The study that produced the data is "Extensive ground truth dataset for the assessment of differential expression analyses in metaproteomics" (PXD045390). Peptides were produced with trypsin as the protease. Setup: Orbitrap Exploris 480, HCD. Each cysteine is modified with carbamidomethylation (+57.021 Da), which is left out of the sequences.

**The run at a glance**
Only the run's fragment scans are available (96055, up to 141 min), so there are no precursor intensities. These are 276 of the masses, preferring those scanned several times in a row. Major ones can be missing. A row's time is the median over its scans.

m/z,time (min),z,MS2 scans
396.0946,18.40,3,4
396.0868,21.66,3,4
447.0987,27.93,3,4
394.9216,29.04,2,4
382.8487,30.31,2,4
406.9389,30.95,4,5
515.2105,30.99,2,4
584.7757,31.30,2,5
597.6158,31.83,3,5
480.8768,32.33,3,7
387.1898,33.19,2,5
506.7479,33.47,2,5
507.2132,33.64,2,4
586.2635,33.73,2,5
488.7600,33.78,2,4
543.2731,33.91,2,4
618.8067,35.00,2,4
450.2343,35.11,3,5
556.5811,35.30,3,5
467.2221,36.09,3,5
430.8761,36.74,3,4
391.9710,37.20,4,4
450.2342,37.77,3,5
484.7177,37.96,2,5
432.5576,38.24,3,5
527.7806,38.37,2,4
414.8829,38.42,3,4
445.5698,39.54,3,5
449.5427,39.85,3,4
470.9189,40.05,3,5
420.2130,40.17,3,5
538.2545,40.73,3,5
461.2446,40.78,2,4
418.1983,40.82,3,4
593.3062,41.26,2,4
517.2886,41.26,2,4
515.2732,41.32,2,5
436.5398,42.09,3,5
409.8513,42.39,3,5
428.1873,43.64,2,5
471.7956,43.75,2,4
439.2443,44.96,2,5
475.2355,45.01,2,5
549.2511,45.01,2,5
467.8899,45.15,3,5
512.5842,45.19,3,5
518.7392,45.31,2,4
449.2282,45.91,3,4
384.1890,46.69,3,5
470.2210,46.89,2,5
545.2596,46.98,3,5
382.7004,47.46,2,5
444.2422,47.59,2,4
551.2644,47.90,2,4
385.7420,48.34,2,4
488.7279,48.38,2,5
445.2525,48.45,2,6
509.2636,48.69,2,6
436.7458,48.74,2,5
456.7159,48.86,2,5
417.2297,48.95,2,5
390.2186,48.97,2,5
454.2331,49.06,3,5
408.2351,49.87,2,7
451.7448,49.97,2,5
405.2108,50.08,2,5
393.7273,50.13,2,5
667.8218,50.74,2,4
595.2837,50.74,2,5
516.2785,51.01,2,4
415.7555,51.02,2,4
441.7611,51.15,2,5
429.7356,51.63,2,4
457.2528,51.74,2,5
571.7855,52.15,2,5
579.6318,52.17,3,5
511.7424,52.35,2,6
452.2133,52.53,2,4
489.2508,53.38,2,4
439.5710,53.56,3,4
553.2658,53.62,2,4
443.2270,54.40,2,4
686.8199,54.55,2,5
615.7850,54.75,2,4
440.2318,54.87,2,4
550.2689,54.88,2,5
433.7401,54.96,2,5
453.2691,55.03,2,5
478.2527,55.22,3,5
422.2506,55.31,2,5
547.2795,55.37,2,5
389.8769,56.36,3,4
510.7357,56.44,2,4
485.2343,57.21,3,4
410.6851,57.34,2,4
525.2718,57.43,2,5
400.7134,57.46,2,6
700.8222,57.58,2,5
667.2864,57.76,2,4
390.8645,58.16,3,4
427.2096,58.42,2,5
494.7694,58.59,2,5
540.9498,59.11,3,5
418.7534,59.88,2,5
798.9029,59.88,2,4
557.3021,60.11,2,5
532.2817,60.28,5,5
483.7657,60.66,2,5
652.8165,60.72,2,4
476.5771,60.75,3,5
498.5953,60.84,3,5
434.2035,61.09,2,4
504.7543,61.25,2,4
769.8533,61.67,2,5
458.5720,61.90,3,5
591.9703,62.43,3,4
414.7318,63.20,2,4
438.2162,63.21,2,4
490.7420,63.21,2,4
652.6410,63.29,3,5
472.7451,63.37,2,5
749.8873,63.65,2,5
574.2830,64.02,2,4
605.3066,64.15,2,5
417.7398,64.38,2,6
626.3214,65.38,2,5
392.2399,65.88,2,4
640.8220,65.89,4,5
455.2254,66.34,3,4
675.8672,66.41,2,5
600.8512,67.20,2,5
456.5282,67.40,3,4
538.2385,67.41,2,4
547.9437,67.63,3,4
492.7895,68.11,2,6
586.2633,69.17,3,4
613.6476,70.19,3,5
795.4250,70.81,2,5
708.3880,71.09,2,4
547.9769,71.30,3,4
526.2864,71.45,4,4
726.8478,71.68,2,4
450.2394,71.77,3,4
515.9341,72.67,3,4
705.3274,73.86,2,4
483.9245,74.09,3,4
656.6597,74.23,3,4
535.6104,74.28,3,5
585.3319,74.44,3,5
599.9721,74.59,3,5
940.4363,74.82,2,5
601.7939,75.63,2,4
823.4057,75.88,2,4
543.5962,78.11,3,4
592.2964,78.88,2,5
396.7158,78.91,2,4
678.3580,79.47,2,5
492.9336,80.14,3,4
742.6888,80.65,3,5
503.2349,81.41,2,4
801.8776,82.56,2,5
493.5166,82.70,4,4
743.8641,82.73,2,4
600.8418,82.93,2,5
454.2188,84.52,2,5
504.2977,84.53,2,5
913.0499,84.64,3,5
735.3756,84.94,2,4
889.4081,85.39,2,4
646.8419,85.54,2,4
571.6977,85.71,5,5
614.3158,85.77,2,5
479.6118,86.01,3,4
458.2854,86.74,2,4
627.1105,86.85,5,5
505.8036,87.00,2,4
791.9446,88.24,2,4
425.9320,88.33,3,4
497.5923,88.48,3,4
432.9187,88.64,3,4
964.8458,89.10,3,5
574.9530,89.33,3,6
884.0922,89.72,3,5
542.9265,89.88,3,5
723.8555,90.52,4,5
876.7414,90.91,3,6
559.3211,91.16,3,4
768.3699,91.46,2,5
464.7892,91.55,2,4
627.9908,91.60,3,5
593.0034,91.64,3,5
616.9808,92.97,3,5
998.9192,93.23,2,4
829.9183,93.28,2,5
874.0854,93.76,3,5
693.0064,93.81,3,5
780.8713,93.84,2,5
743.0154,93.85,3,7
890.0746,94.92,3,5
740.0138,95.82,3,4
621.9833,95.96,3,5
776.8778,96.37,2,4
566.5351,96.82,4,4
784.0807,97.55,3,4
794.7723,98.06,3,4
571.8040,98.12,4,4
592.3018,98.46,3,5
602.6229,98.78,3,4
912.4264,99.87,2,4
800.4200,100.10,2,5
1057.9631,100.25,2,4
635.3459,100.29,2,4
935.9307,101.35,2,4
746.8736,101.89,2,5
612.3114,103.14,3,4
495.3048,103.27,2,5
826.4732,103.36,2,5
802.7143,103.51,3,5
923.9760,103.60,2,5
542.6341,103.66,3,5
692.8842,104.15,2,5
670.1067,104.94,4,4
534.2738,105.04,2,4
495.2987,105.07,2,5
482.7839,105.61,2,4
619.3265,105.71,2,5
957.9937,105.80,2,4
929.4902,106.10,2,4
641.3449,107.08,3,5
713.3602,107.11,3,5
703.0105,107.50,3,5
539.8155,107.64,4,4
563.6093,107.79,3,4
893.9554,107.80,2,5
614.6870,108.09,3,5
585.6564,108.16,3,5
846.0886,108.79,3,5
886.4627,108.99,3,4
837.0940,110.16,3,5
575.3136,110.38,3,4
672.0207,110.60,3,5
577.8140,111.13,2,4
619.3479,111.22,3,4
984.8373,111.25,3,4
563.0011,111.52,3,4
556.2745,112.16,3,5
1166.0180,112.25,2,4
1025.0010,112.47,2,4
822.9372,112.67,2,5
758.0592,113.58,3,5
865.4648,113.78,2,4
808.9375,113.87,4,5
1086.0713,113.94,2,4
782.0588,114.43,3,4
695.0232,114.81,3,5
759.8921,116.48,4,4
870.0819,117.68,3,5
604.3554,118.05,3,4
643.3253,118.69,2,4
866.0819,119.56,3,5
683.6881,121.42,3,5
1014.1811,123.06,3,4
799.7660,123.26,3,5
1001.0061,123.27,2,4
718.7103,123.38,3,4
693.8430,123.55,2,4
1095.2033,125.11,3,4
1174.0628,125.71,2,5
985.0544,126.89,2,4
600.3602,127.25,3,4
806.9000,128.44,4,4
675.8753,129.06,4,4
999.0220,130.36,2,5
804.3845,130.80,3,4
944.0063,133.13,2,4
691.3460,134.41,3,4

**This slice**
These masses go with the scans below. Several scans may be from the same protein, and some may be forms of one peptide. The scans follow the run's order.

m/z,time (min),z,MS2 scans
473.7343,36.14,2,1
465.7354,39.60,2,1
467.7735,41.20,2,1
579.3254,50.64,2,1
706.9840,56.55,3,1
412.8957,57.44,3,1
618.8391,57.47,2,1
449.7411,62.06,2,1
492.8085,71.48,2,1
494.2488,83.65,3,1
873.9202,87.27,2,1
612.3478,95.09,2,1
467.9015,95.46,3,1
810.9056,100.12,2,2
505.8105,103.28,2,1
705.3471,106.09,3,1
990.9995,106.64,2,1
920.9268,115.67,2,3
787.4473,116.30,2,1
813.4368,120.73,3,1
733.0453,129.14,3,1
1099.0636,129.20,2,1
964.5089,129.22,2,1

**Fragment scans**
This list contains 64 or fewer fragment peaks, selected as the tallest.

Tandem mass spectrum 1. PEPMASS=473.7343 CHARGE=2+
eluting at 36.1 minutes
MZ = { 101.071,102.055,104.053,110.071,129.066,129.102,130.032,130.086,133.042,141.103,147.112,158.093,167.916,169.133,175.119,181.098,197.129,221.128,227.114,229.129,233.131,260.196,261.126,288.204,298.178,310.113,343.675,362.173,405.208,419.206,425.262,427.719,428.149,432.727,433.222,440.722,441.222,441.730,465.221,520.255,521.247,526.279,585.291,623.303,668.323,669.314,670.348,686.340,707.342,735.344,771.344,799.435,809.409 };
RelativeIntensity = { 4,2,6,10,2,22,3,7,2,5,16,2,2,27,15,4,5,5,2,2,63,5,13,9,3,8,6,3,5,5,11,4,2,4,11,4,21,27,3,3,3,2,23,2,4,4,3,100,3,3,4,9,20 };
ID: M[Oxidation]ITCHLR
Confidence in the match: 0.99
Fragment matches: 104.053 is M immonium, 110.071 is H immonium, 133.042 is C(cam) immonium, 158.093 is y1-NH3, 175.119 is y1, 197.129 is b2-CH4SO, 233.131 is a2, 261.126 is b2, 288.204 is y2, 298.178 is b3-CH4SO, 343.675 is y5++, 362.173 is b3, 425.262 is y3, 465.221 is p-NH3++, 585.291 is y4, 668.323 is y5-H2O, 669.314 is y5-NH3, 686.340 is y5, 799.435 is y6

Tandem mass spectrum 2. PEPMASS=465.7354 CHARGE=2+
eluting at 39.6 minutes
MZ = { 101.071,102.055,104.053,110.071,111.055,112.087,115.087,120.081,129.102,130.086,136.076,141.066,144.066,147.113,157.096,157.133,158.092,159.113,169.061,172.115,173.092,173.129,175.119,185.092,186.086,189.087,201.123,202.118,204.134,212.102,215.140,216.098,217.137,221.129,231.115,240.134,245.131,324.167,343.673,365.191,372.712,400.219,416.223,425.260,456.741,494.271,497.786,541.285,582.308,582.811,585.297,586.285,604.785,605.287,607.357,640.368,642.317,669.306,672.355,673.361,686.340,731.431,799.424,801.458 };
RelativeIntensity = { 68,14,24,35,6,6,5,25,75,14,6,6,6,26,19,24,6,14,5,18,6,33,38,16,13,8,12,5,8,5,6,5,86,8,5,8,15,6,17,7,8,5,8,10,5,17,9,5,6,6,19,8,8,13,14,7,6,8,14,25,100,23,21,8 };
Against scan 1, the neutral mass is about 16.00 Da lighter. The peaks in common include scan 1's y1, y3, y4, y5, y5++ and y6. Shifted by that mass: scan 1's b2 to 245.131.
ID: MITCHLR
Confidence in the match: 0.95
Fragment matches: 104.053 is M immonium, 110.071 is H immonium, 112.087 is R-NH3 immonium, 158.092 is y1-NH3, 175.119 is y1, 217.137 is a2, 245.131 is b2, 343.673 is y5++, 400.219 is y6++, 425.260 is y3, 585.297 is y4, 669.306 is y5-NH3, 686.340 is y5, 799.424 is y6

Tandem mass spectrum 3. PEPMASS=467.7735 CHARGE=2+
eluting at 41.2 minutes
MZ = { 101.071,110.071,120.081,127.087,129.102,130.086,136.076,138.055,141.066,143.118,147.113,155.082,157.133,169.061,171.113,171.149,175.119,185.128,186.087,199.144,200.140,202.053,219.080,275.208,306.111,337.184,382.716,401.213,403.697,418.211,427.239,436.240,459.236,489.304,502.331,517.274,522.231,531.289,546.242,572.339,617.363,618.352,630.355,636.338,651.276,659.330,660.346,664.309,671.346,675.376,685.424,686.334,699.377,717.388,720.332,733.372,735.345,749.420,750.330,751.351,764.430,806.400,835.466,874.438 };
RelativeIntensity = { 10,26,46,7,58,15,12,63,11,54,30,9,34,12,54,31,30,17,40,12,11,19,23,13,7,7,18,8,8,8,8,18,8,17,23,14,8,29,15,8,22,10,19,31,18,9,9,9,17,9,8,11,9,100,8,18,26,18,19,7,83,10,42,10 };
ID: VAFDAGVKK
Confidence in the match: 0.99
Fragment matches: 120.081 is F immonium, 129.102 is y1-H2O, 130.086 is y1-NH3, 143.118 is a2, 147.113 is y1, 171.113 is b2, 275.208 is y2, 382.716 is y7++, 502.331 is y5, 617.363 is y6, 764.430 is y7, 835.466 is y8

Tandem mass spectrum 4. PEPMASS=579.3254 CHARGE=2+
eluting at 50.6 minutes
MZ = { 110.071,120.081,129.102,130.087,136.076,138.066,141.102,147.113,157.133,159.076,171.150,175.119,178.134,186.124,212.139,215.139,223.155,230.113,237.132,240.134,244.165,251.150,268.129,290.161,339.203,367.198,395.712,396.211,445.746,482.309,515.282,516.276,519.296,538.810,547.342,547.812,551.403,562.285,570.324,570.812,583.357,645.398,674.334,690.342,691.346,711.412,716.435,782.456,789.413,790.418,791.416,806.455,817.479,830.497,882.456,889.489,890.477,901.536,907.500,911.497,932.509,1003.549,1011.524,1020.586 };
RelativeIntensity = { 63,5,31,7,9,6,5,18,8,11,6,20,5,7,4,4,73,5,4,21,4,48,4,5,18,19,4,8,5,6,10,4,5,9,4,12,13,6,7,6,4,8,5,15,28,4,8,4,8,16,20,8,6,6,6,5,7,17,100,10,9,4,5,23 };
ID: HITQNIYLR
Confidence in the match: 0.99
Fragment matches: 110.071 is H immonium, 136.076 is Y immonium, 175.119 is y1, 215.139 is int(IT), 223.155 is a2, 230.113 is int(TQ), 251.150 is b2, 445.746 is y7-NH3++, 570.324 is p-H2O++, 570.812 is p-NH3++, 806.455 is y6, 889.489 is y7-H2O, 890.477 is y7-NH3, 907.500 is y7, 1020.586 is y8

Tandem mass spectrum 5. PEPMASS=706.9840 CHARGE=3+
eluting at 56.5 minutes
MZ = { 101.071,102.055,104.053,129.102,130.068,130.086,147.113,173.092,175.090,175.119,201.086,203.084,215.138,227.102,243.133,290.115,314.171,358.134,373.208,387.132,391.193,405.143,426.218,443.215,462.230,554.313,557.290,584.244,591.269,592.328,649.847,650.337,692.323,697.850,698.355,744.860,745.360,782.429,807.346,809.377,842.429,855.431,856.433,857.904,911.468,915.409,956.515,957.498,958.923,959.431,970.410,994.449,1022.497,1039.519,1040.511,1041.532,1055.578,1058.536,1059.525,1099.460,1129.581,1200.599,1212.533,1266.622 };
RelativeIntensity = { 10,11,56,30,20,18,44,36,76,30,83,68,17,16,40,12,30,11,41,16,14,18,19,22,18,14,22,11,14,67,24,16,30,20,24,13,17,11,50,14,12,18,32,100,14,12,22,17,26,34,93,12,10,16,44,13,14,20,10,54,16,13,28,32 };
ID: MASDPECQAAFELDKHNR
Confidence in the match: 0.99
Fragment matches: 101.071 is Q immonium, 102.055 is E immonium, 104.053 is M immonium, 175.090 is a2, 175.119 is y1, 203.084 is b2, 290.115 is b3, 387.132 is b4-H2O, 405.143 is b4, 426.218 is y3, 554.313 is y4, 744.860 is y12++, 745.360 is y12++ isotope, 782.429 is y6, 809.377 is y13++, 857.904 is y14++, 911.468 is y7, 915.409 is y15++, 958.923 is y16++, 959.431 is y16++ isotope, 994.449 is y17++, 1040.511 is y8-H2O, 1058.536 is y8, 1129.581 is y9, 1200.599 is y10

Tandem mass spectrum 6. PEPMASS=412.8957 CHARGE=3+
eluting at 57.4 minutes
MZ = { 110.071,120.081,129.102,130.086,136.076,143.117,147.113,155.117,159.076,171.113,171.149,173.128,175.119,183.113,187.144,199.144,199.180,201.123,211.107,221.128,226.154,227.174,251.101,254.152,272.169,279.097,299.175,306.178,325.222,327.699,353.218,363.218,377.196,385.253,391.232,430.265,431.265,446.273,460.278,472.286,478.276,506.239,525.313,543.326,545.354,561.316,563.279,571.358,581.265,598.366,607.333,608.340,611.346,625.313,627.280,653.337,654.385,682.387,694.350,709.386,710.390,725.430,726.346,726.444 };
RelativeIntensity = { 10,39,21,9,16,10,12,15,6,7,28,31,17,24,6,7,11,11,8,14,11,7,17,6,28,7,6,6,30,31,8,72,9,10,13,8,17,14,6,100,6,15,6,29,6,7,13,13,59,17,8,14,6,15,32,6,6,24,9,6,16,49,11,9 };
ID: RPPDDIPTIGR
Confidence in the match: 0.90
Fragment matches: 175.119 is y1, 272.169 is y5++, 446.273 is y4, 525.313 is y5-H2O, 543.326 is y5, 581.265 is b5, 694.350 is b6

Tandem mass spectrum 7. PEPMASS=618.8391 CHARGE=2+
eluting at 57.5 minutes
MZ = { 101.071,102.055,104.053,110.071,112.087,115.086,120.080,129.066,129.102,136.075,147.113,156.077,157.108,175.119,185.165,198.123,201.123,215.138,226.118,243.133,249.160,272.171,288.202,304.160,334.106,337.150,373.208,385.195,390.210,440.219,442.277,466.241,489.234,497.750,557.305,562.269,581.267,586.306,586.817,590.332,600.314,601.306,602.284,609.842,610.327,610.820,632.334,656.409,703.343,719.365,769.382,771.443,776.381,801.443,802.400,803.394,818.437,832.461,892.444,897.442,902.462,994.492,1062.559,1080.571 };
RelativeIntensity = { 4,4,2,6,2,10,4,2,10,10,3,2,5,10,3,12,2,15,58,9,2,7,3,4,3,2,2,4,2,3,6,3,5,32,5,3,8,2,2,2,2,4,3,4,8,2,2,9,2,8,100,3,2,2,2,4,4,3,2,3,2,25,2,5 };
ID: RPPDDIPTIGR
Confidence in the match: 0.90
Fragment matches: 112.087 is R-NH3 immonium, 157.108 is y1-H2O, 175.119 is y1, 466.241 is b4, 581.267 is b5, 610.327 is p-NH3++, 656.409 is y6, 771.443 is y7, 892.444 is b8, 1062.559 is b10, 1080.571 is y10
Probably co-isolated: LEPQPDDAVPR, charge 2, m/z 618.81; its peaks: 243.133 is b2, 272.171 is y2, 442.277 is y4, 557.305 is y5, 769.382 is y7, 897.442 is y8, 994.492 is y9

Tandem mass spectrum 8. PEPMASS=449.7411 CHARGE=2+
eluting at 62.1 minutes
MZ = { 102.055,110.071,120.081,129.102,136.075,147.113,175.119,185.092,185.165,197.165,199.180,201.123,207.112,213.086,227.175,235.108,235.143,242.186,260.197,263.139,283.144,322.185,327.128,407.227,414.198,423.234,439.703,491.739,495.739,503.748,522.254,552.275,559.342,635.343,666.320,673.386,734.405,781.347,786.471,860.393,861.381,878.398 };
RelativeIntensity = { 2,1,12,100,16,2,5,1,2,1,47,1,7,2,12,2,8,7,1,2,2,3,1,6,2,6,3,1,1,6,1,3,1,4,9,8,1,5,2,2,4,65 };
ID: YVIDPYK at M+1
Confidence in the match: 0.80
Fragment matches: 129.102 is y1-H2O, 136.075 is Y immonium, 147.113 is y1, 235.143 is a2, 263.139 is b2, 407.227 is y3, 522.254 is y4, 635.343 is y5, 734.405 is y6

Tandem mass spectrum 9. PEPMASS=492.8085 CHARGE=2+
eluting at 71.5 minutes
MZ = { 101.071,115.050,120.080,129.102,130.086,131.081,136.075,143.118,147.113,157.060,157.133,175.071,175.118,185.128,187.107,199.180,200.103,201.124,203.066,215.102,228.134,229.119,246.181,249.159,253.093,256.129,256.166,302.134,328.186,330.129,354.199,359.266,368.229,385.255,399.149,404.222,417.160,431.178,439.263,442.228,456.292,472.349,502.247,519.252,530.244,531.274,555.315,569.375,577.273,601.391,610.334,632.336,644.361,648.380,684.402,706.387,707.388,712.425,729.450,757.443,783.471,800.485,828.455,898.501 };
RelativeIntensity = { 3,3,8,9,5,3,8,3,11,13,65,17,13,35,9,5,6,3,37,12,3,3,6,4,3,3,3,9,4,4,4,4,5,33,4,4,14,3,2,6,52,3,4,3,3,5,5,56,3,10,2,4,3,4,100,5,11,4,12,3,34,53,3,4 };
ID: ALAQELIVK
Confidence in the match: 0.99
Fragment matches: 101.071 is Q immonium, 129.102 is y1-H2O, 130.086 is y1-NH3, 147.113 is y1, 157.133 is a2, 185.128 is b2, 246.181 is y2, 256.166 is b3, 359.266 is y3, 442.228 is int(LAQE), 472.349 is y4, 601.391 is y5, 712.425 is y6-NH3, 729.450 is y6, 800.485 is y7
Probably co-isolated: SDVDLAPLR, charge 2, m/z 493.27; its peaks: 175.118 is y1, 203.066 is b2, 302.134 is b3, 385.255 is y3, 417.160 is b4, 456.292 is y4, 530.244 is b5, 569.375 is y5, 684.402 is y6, 783.471 is y7, 898.501 is y8

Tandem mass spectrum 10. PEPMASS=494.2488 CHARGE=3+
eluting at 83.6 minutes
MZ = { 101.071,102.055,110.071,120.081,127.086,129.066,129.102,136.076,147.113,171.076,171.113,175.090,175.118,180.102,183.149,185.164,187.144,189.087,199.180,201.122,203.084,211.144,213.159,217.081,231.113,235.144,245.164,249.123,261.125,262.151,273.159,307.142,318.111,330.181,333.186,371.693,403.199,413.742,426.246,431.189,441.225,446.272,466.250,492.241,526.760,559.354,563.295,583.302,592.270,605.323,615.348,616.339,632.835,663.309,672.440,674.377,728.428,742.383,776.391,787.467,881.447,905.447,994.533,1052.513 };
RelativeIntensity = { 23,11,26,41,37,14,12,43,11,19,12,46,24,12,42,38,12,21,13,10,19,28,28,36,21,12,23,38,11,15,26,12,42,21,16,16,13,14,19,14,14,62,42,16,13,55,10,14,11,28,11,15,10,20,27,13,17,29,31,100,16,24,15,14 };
ID: TDVLFYHLTESR
Confidence in the match: 0.90
Fragment matches: 102.055 is E immonium, 110.071 is H immonium, 120.081 is F immonium, 136.076 is Y immonium, 175.118 is y1, 189.087 is a2, 217.081 is b2, 262.151 is y2, 371.693 is y6++, 492.241 is y4, 526.760 is y8++, 583.302 is y9++, 605.323 is y5, 632.835 is y10++, 742.383 is y6, 905.447 is y7, 1052.513 is y8

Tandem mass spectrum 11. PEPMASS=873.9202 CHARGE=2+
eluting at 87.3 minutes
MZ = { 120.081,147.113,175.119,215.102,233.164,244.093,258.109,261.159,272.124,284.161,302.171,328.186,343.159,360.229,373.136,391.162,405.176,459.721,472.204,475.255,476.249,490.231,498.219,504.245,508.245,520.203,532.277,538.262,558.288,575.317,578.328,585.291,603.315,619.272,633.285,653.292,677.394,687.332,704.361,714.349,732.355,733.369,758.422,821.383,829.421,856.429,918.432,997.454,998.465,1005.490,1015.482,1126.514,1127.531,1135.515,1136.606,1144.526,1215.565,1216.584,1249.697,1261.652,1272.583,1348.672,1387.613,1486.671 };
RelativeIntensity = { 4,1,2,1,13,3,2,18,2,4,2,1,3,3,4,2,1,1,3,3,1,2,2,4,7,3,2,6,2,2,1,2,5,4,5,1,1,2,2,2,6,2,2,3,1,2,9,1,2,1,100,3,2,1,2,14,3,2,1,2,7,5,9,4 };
ID: FIVDGAEPPPADAYER
Confidence in the match: 0.99
Fragment matches: 120.081 is F immonium, 175.119 is y1, 215.102 is int(VD), 233.164 is a2, 244.093 is int(DGA), 258.109 is int(GAE), 261.159 is b2, 272.124 is int(VDG), 328.186 is int(IVD), 343.159 is int(VDGA), 360.229 is b3, 373.136 is int(DGAE), 459.721 is y8++, 475.255 is b4, 508.245 is y9++, 532.277 is b5, 538.262 is y4, 575.317 is a6, 603.315 is b6, 653.292 is y5, 704.361 is a7, 714.349 is b7-H2O, 732.355 is b7, 821.383 is y7, 918.432 is y8, 998.465 is y9-NH3, 1015.482 is y9, 1126.514 is y10-H2O, 1144.526 is y10, 1215.565 is y11, 1272.583 is y12, 1387.613 is y13, 1486.671 is y14

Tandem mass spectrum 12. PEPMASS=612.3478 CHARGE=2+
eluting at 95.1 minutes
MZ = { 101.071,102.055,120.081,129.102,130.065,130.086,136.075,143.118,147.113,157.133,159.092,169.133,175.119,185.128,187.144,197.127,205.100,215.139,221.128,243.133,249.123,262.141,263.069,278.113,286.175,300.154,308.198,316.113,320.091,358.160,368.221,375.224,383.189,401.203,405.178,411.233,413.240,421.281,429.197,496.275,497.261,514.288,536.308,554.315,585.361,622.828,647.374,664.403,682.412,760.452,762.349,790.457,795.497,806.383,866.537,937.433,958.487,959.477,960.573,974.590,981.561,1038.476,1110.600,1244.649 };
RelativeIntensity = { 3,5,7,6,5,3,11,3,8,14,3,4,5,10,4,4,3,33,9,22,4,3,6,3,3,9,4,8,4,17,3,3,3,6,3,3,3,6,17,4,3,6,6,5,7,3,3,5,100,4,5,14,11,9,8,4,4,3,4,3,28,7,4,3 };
ID: LEDALPPLIDK
Confidence in the match: 0.99
Fragment matches: 102.055 is E immonium, 129.102 is y1-H2O, 130.086 is y1-NH3, 147.113 is y1, 215.139 is a2, 243.133 is b2, 262.141 is y2, 300.154 is int(DAL), 308.198 is int(LPP), 316.113 is int(EDA), 358.160 is b3, 375.224 is y3, 401.203 is a4, 421.281 is int(LPPL), 429.197 is b4, 536.308 is int(PPLID), 585.361 is y5, 664.403 is y6-H2O, 682.412 is y6, 795.497 is y7, 866.537 is y8, 981.561 is y9, 1110.600 is y10
Probably co-isolated: ALTMMQDWVK, charge 2, m/z 611.80; its peaks: 185.128 is b2, 286.175 is b3, 806.383 is y6, 937.433 is y7, 1038.476 is y8

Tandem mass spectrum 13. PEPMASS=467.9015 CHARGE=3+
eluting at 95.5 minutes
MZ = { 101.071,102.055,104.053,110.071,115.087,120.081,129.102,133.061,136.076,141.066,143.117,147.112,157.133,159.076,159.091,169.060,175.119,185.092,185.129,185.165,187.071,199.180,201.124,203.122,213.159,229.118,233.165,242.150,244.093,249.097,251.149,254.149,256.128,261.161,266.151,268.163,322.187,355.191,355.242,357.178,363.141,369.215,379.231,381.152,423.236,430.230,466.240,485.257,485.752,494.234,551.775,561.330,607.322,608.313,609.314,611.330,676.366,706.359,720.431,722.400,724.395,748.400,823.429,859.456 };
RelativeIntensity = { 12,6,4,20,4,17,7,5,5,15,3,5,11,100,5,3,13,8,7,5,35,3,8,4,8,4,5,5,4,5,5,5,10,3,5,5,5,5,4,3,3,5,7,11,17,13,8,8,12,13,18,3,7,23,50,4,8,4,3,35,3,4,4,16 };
ID: DALDQHLWTFR
Confidence in the match: 0.99
Fragment matches: 101.071 is Q immonium, 110.071 is H immonium, 120.081 is F immonium, 157.133 is int(AL-CO), 159.076 is a2, 159.091 is W immonium, 169.060 is b2-H2O, 175.119 is y1, 185.129 is int(AL), 187.071 is b2, 201.124 is int(LD-CO), 229.118 is int(LD), 244.093 is int(DQ), 251.149 is int(HL), 322.187 is y2, 357.178 is int(LDQ), 381.152 is int(DQH), 423.236 is y3, 430.230 is y6++, 485.257 is y7-H2O++, 485.752 is y7-NH3++, 494.234 is int(LDQH), 551.775 is y8++, 608.313 is y9++, 609.314 is y4, 722.400 is y5, 859.456 is y6

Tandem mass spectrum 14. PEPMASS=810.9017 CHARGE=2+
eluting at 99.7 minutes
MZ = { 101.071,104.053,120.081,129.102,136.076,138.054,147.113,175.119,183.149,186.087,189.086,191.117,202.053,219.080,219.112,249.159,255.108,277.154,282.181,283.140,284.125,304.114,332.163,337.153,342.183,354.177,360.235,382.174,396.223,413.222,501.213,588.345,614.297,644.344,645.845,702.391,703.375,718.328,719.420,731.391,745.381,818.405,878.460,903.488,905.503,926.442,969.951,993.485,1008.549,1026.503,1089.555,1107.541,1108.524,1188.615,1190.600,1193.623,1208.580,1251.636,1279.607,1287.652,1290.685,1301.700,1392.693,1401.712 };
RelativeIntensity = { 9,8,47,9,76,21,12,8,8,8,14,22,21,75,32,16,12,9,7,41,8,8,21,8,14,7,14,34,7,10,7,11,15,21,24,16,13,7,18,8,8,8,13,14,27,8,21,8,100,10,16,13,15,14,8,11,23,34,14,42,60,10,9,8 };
ID: MPLATNDFSPIMQR
Confidence in the match: 0.99
Fragment matches: 101.071 is Q immonium, 104.053 is M immonium, 120.081 is F immonium, 175.119 is y1, 342.183 is b3, 413.222 is b4, 644.344 is y5, 731.391 is y6, 745.381 is y13++, 878.460 is y7, 993.485 is y8, 1107.541 is y9, 1208.580 is y10, 1279.607 is y11, 1392.693 is y12
Probably co-isolated: FAYLSTDFSNPTGETVDLDGRK, charge 3, m/z 811.72; its peaks: 147.113 is y1, 219.112 is b2, 360.235 is y3, 382.174 is b3, 588.345 is y5, 703.375 is y6, 903.488 is y8, 1089.555 is y10, 1190.600 is y11, 1287.652 is y12

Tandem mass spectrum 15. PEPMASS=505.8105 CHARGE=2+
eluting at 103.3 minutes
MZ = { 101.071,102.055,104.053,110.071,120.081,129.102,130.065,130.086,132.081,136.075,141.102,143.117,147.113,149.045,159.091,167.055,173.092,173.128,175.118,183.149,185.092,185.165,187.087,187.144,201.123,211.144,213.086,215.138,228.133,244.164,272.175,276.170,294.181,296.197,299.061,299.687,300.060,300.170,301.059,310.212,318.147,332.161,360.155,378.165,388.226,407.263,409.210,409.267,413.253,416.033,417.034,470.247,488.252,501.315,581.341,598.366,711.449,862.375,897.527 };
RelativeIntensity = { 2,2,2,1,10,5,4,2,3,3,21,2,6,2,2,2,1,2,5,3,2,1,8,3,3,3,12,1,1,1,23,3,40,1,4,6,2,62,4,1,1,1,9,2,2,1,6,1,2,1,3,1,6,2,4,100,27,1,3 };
ID: LWIPIVNR
Confidence in the match: 0.99
Fragment matches: 159.091 is W immonium, 175.118 is y1, 183.149 is int(IP-CO), 211.144 is int(IP), 272.175 is a2, 299.687 is y5++, 300.170 is b2, 310.212 is int(PIV), 388.226 is y3, 413.253 is b3, 501.315 is y4, 581.341 is y5-NH3, 598.366 is y5, 711.449 is y6, 897.527 is y7

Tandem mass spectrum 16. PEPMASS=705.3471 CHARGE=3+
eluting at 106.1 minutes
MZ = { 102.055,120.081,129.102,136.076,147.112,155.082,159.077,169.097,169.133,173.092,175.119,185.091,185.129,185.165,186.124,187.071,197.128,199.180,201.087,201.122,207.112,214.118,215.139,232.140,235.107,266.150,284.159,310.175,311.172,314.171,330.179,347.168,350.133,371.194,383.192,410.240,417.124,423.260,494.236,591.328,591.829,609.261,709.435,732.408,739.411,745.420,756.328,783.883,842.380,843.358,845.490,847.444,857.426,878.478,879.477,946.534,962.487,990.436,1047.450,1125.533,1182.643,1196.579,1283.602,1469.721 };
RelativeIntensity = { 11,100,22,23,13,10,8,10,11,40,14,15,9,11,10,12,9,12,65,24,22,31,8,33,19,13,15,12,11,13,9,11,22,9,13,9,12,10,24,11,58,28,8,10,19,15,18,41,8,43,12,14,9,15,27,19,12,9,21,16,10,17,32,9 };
ID: AELSFPSVSAYDGMHVIYK
Confidence in the match: 0.99
Fragment matches: 102.055 is E immonium, 120.081 is F immonium, 129.102 is y1-H2O, 136.076 is Y immonium, 147.112 is y1, 173.092 is a2, 201.087 is b2, 266.150 is int(PSV-H2O), 284.159 is int(PSV), 310.175 is y2, 314.171 is b3, 350.133 is int(AYD), 371.194 is int(PSVS), 383.192 is b4-H2O, 423.260 is y3, 783.883 is y14++, 847.444 is y7, 857.426 is y15++, 962.487 is y8, 1125.533 is y9, 1196.579 is y10, 1283.602 is y11, 1469.721 is y13

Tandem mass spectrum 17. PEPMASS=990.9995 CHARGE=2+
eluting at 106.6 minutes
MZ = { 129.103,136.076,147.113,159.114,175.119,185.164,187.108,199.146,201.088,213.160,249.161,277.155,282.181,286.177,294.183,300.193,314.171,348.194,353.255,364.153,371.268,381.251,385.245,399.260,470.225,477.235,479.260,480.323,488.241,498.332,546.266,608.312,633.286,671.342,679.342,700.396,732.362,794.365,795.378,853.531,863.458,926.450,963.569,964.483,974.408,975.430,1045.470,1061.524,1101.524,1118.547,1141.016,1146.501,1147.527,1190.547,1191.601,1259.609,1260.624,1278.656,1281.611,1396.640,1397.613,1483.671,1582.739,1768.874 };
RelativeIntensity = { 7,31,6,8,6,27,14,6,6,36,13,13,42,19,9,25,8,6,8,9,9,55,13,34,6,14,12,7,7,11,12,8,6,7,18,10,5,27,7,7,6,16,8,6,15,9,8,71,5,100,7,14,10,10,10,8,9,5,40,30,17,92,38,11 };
ID: VISVVSDYGPGIDAENAFK
Confidence in the match: 0.99
Fragment matches: 129.103 is y1-H2O, 136.076 is Y immonium, 147.113 is y1, 159.114 is int(SV-CO), 185.164 is a2, 187.108 is int(SV), 199.146 is int(VV), 201.088 is int(AE), 213.160 is b2, 277.155 is y2-NH3, 282.181 is b3-H2O, 286.177 is int(SVV), 294.183 is y2, 300.193 is b3, 348.194 is y3-NH3, 371.268 is a4, 381.251 is b4-H2O, 399.260 is b4, 479.260 is y4, 480.323 is b5-H2O, 498.332 is b5, 608.312 is y5, 679.342 is y6, 700.396 is b7, 794.365 is y7, 863.458 is b8, 964.483 is y9, 1061.524 is y10, 1101.524 is y11-NH3, 1118.547 is y11, 1281.611 is y12, 1396.640 is y13, 1483.671 is y14, 1582.739 is y15

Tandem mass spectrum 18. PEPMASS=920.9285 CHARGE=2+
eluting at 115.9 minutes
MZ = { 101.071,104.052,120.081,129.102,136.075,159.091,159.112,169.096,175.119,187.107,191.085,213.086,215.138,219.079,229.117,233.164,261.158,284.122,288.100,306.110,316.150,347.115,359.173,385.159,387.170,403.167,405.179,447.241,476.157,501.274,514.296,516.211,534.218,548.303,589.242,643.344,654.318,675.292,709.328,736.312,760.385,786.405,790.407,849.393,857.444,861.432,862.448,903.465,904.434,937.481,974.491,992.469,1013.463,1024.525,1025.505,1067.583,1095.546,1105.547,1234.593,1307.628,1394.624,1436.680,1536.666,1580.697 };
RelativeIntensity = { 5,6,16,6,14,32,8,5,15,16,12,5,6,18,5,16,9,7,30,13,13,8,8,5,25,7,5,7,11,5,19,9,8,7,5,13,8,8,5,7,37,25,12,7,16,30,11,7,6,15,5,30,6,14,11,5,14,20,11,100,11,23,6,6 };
ID: FIWCELMTPDTSAAAK
Confidence in the match: 0.98
Fragment matches: 104.052 is M immonium, 120.081 is F immonium, 129.102 is y1-H2O, 159.091 is W immonium, 233.164 is a2, 261.158 is b2, 403.167 is int(CEL), 447.241 is b3, 476.157 is int(WCE), 548.303 is y6, 589.242 is int(IWCE), 736.312 is b5, 760.385 is y8, 849.393 is b6, 861.432 is y9, 992.469 is y10, 1105.547 is y11, 1234.593 is y12, 1394.624 is b11, 1580.697 is y14
Probably co-isolated: SMSVEPDASFFEPLER, charge 2, m/z 920.93; its peaks: 175.119 is y1, 219.079 is b2, 306.110 is b3, 405.179 is b4, 514.296 is y4, 534.218 is b5, 643.344 is y5, 790.407 is y6, 937.481 is y7, 1095.546 is y9, 1307.628 is y11

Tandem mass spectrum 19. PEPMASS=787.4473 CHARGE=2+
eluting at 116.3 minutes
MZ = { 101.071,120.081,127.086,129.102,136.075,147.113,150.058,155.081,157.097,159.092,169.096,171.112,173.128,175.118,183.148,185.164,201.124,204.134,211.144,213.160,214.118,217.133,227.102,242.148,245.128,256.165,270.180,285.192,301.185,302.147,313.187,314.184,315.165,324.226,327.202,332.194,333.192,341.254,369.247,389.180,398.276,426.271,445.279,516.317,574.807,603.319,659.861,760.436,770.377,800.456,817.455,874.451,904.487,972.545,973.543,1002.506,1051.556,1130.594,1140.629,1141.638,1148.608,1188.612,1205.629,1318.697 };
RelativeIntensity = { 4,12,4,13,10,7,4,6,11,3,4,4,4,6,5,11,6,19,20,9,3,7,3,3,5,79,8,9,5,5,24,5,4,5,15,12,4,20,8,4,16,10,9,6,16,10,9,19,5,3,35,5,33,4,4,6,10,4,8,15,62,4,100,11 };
ID: VGVIGPFSGPFALQGK
Confidence in the match: 0.90
Fragment matches: 101.071 is Q immonium, 120.081 is F immonium, 127.086 is int(GP-CO), 129.102 is a2, 147.113 is y1, 155.081 is int(GP), 157.097 is b2, 171.112 is int(IG), 185.164 is int(VI-CO), 204.134 is y2, 213.160 is int(VI), 217.133 is int(PF-CO), 242.148 is int(LQ), 245.128 is int(PF), 256.165 is b3, 270.180 is int(GVI), 302.147 is int(GPF), 313.187 is int(ALQ), 314.184 is y3-H2O, 315.165 is y3-NH3, 327.202 is int(GVIG), 332.194 is y3, 341.254 is a4, 369.247 is b4, 389.180 is int(GPFS), 398.276 is a5, 426.271 is b5, 445.279 is y4, 516.317 is y5, 574.807 is y11++, 603.319 is y12++, 659.861 is y13++, 760.436 is y7, 817.455 is y8, 904.487 is y9, 1051.556 is y10, 1130.594 is y11-H2O, 1148.608 is y11, 1188.612 is y12-NH3, 1205.629 is y12

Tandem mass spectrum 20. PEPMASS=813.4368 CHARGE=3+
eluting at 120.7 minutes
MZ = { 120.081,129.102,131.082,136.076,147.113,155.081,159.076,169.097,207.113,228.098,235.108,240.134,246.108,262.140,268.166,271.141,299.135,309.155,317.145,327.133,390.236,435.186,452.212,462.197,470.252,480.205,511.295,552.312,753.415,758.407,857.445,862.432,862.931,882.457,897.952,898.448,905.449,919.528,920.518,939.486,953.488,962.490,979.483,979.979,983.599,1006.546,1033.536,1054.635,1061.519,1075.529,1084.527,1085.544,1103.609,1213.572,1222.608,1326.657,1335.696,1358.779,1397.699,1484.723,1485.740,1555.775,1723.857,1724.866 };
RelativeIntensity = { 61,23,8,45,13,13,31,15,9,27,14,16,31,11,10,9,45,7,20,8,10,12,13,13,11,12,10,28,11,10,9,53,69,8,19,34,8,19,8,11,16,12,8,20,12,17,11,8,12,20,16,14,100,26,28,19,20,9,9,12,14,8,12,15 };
ID: IKDSGAEGVFAFLPSGPTTLGFVK
Confidence in the match: 0.90
Fragment matches: 120.081 is F immonium, 129.102 is y1-H2O, 147.113 is y1, 552.312 is y11++, 857.445 is b9, 919.528 is y9, 1006.546 is y10, 1075.529 is b11, 1103.609 is y11, 1222.608 is b12, 1335.696 is b13
Probably co-isolated: TGSAYYAPAASAIEMAESYLKDK, charge 3, m/z 813.06; its peaks: 159.076 is b2, 246.108 is b3, 262.140 is y2, 317.145 is b4, 390.236 is y3, 753.415 is y6, 882.457 is y7, 953.488 is y8, 1084.527 is y9, 1213.572 is y10, 1326.657 is y11, 1397.699 is y12, 1484.723 is y13, 1555.775 is y14, 1723.857 is y16

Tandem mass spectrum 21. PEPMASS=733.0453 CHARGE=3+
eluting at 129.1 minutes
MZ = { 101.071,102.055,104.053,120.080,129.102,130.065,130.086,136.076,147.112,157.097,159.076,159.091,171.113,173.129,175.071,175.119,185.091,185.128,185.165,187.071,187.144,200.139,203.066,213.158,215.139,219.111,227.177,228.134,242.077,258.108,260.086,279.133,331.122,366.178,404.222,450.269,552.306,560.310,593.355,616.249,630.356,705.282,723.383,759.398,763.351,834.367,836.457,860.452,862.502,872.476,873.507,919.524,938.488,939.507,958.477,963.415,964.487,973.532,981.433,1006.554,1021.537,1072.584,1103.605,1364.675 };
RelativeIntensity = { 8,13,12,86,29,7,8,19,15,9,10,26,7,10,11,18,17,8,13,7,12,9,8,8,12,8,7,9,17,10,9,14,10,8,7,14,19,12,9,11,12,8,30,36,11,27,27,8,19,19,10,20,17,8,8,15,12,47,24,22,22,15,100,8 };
Against scan 20, the neutral mass is about 241.17 Da lighter. The peaks in common include that scan's y1, y9, y10, y11 and y11++. Moved by the same mass: that scan's b11 to 834.367 (b9 here), b12 to 981.433 (b10 here).
ID: DSGAEGVFAFLPSGPTTLGFVK
Confidence in the match: 0.99
Fragment matches: 102.055 is E immonium, 120.080 is F immonium, 129.102 is y1-H2O, 130.086 is y1-NH3, 147.112 is y1, 157.097 is int(GV), 159.076 is int(EG-CO), 171.113 is int(LG), 175.071 is a2, 185.091 is int(PS), 187.071 is int(EG), 187.144 is int(TL-CO), 203.066 is b2, 215.139 is int(TL), 219.111 is int(FA), 242.077 is b3-H2O, 258.108 is int(GAE), 260.086 is b3, 331.122 is b4, 366.178 is int(FAF), 450.269 is y4, 552.306 is y11++, 616.249 is b7, 834.367 is b9, 862.502 is y8, 919.524 is y9, 963.415 is b10-H2O, 981.433 is b10, 1006.554 is y10, 1103.605 is y11

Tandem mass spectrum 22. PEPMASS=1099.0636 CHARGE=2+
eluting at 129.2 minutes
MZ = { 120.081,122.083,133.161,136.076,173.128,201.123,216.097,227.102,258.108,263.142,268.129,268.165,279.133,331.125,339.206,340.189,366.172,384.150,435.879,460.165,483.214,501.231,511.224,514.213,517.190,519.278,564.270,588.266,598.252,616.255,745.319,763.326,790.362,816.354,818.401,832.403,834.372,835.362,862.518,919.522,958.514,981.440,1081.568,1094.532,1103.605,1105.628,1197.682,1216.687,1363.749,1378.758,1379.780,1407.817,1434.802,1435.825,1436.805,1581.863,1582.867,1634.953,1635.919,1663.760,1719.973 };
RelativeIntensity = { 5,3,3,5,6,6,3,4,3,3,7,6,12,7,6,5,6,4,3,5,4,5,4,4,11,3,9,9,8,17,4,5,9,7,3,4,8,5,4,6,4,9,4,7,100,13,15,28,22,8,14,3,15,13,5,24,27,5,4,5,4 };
The same neutral mass as scan 21, at another charge and at about the same time. Shared peaks include scan 21's b4, b7, b9, b10, y8, y9 and y11.
ID: DSGAEGVFAFLPSGPTTLGFVK
Confidence in the match: 0.90
Fragment matches: 120.081 is F immonium, 216.097 is int(SGA), 258.108 is int(GAE), 331.125 is b4, 460.165 is b5, 517.190 is b6, 588.266 is a7, 598.252 is b7-H2O, 616.255 is b7, 745.319 is b8-H2O, 763.326 is b8, 816.354 is b9-H2O, 834.372 is b9, 862.518 is y8, 919.522 is y9, 981.440 is b10, 1094.532 is b11, 1103.605 is y11, 1216.687 is y12, 1363.749 is y13, 1434.802 is y14, 1581.863 is y15, 1582.867 is y15 isotope, 1719.973 is y17-H2O

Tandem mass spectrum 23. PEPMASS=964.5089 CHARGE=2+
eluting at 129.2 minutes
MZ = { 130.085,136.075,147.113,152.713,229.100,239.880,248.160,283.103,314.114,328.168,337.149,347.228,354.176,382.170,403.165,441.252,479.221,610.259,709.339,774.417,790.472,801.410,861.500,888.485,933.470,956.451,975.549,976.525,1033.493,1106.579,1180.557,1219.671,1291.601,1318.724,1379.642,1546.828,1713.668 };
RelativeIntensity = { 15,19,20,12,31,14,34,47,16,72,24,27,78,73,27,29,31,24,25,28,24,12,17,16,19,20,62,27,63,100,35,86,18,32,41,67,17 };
ID: [Gln->pyro-Glu]-QGNVPMVIMNAATSAIVTK
Confidence in the match: 0.90
Fragment matches: 130.085 is y1-NH3, 147.113 is y1, 229.100 is int(PM), 248.160 is y2, 283.103 is b3, 328.168 is int(VPM), 347.228 is y3, 354.176 is a4, 382.170 is b4, 441.252 is int(PMVI), 479.221 is b5, 610.259 is b6, 709.339 is b7, 790.472 is y8, 861.500 is y9, 975.549 is y10, 1106.579 is y11, 1219.671 is y12, 1318.724 is y13, 1379.642 is b14-H2O, 1546.828 is y15

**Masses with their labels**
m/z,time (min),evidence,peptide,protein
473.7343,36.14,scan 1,M[Oxidation]ITCHLR,NIPSNAP domain-containing protein (Q1MDY6)
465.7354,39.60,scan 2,MITCHLR,NIPSNAP domain-containing protein (Q1MDY6)
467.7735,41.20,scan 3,VAFDAGVKK,Solute-binding component of ABC transporter (Q1MCD5)
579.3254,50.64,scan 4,HITQNIYLR,Solute-binding component of ABC transporter (Q1MCD5)
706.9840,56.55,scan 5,MASDPECQAAFELDKHNR,NIPSNAP domain-containing protein (Q1MDY6)
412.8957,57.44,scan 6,RPPDDIPTIGR,Glyoxylase (Q1MJQ7)
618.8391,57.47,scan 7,RPPDDIPTIGR,Glyoxylase (Q1MJQ7)
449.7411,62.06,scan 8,YVIDPYK at M+1 (uncertain),"NIPSNAP domain-containing protein (Q1MDY6), if the peptide is right"
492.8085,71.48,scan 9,ALAQELIVK,Solute-binding component of ABC transporter (Q1MCD5)
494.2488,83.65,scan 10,TDVLFYHLTESR,DNA polymerase III subunit (Q1MIZ3)
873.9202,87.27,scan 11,FIVDGAEPPPADAYER,DNA polymerase III subunit (Q1MIZ3)
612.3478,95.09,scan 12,LEDALPPLIDK,DNA polymerase III subunit (Q1MIZ3)
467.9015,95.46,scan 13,DALDQHLWTFR,DNA polymerase III subunit (Q1MIZ3)
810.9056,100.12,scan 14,MPLATNDFSPIMQR,Solute-binding component of ABC transporter (Q1MCD5)
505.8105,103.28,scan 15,LWIPIVNR,NIPSNAP domain-containing protein (Q1MDY6)
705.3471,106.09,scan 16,AELSFPSVSAYDGMHVIYK,Solute-binding component of ABC transporter (Q1MCD5)
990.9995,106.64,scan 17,VISVVSDYGPGIDAENAFK,Solute-binding component of ABC transporter (Q1MCD5)
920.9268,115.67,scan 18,FIWCELMTPDTSAAAK,Glyoxylase (Q1MJQ7)
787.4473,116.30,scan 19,VGVIGPFSGPFALQGK,Solute-binding component of ABC transporter (Q1MCD5)
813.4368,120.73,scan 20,IKDSGAEGVFAFLPSGPTTLGFVK,Solute-binding component of ABC transporter (Q1MCD5)
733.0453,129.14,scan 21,DSGAEGVFAFLPSGPTTLGFVK,Solute-binding component of ABC transporter (Q1MCD5)
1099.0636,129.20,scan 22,DSGAEGVFAFLPSGPTTLGFVK,Solute-binding component of ABC transporter (Q1MCD5)
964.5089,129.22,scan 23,[Gln->pyro-Glu]-QGNVPMVIMNAATSAIVTK,Solute-binding component of ABC transporter (Q1MCD5)

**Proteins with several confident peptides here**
- Scans 1, 2, 5 and 15: 3 peptides of NIPSNAP domain-containing protein (RL3354, Q1MDY6, Rhizobium johnstonii). These scans cover residues 1-7, 24-31 and 69-86 of its 101 residues. Scan 8 may belong here too.
- Scans 3, 4, 9, 14, 16, 17, 19, 20, 21, 22 and 23: 10 peptides of Solute-binding component of ABC transporter (RL3906, Q1MCD5, Rhizobium johnstonii). These scans cover residues 25-40, 79-87, 111-129, 150-177, 193-230, 296-314 and 352-360 of its 390 residues.
- Scans 6, 7 and 18: 2 peptides of Glyoxylase (RL1306, Q1MJQ7, Rhizobium johnstonii). These scans cover residues 8-23 and 98-108 of its 259 residues.
- Scans 10, 11, 12 and 13: 4 peptides of DNA polymerase III subunit (RL1572, Q1MIZ3, Rhizobium johnstonii). These scans cover residues 2-24, 43-53 and 89-104 of its 149 residues.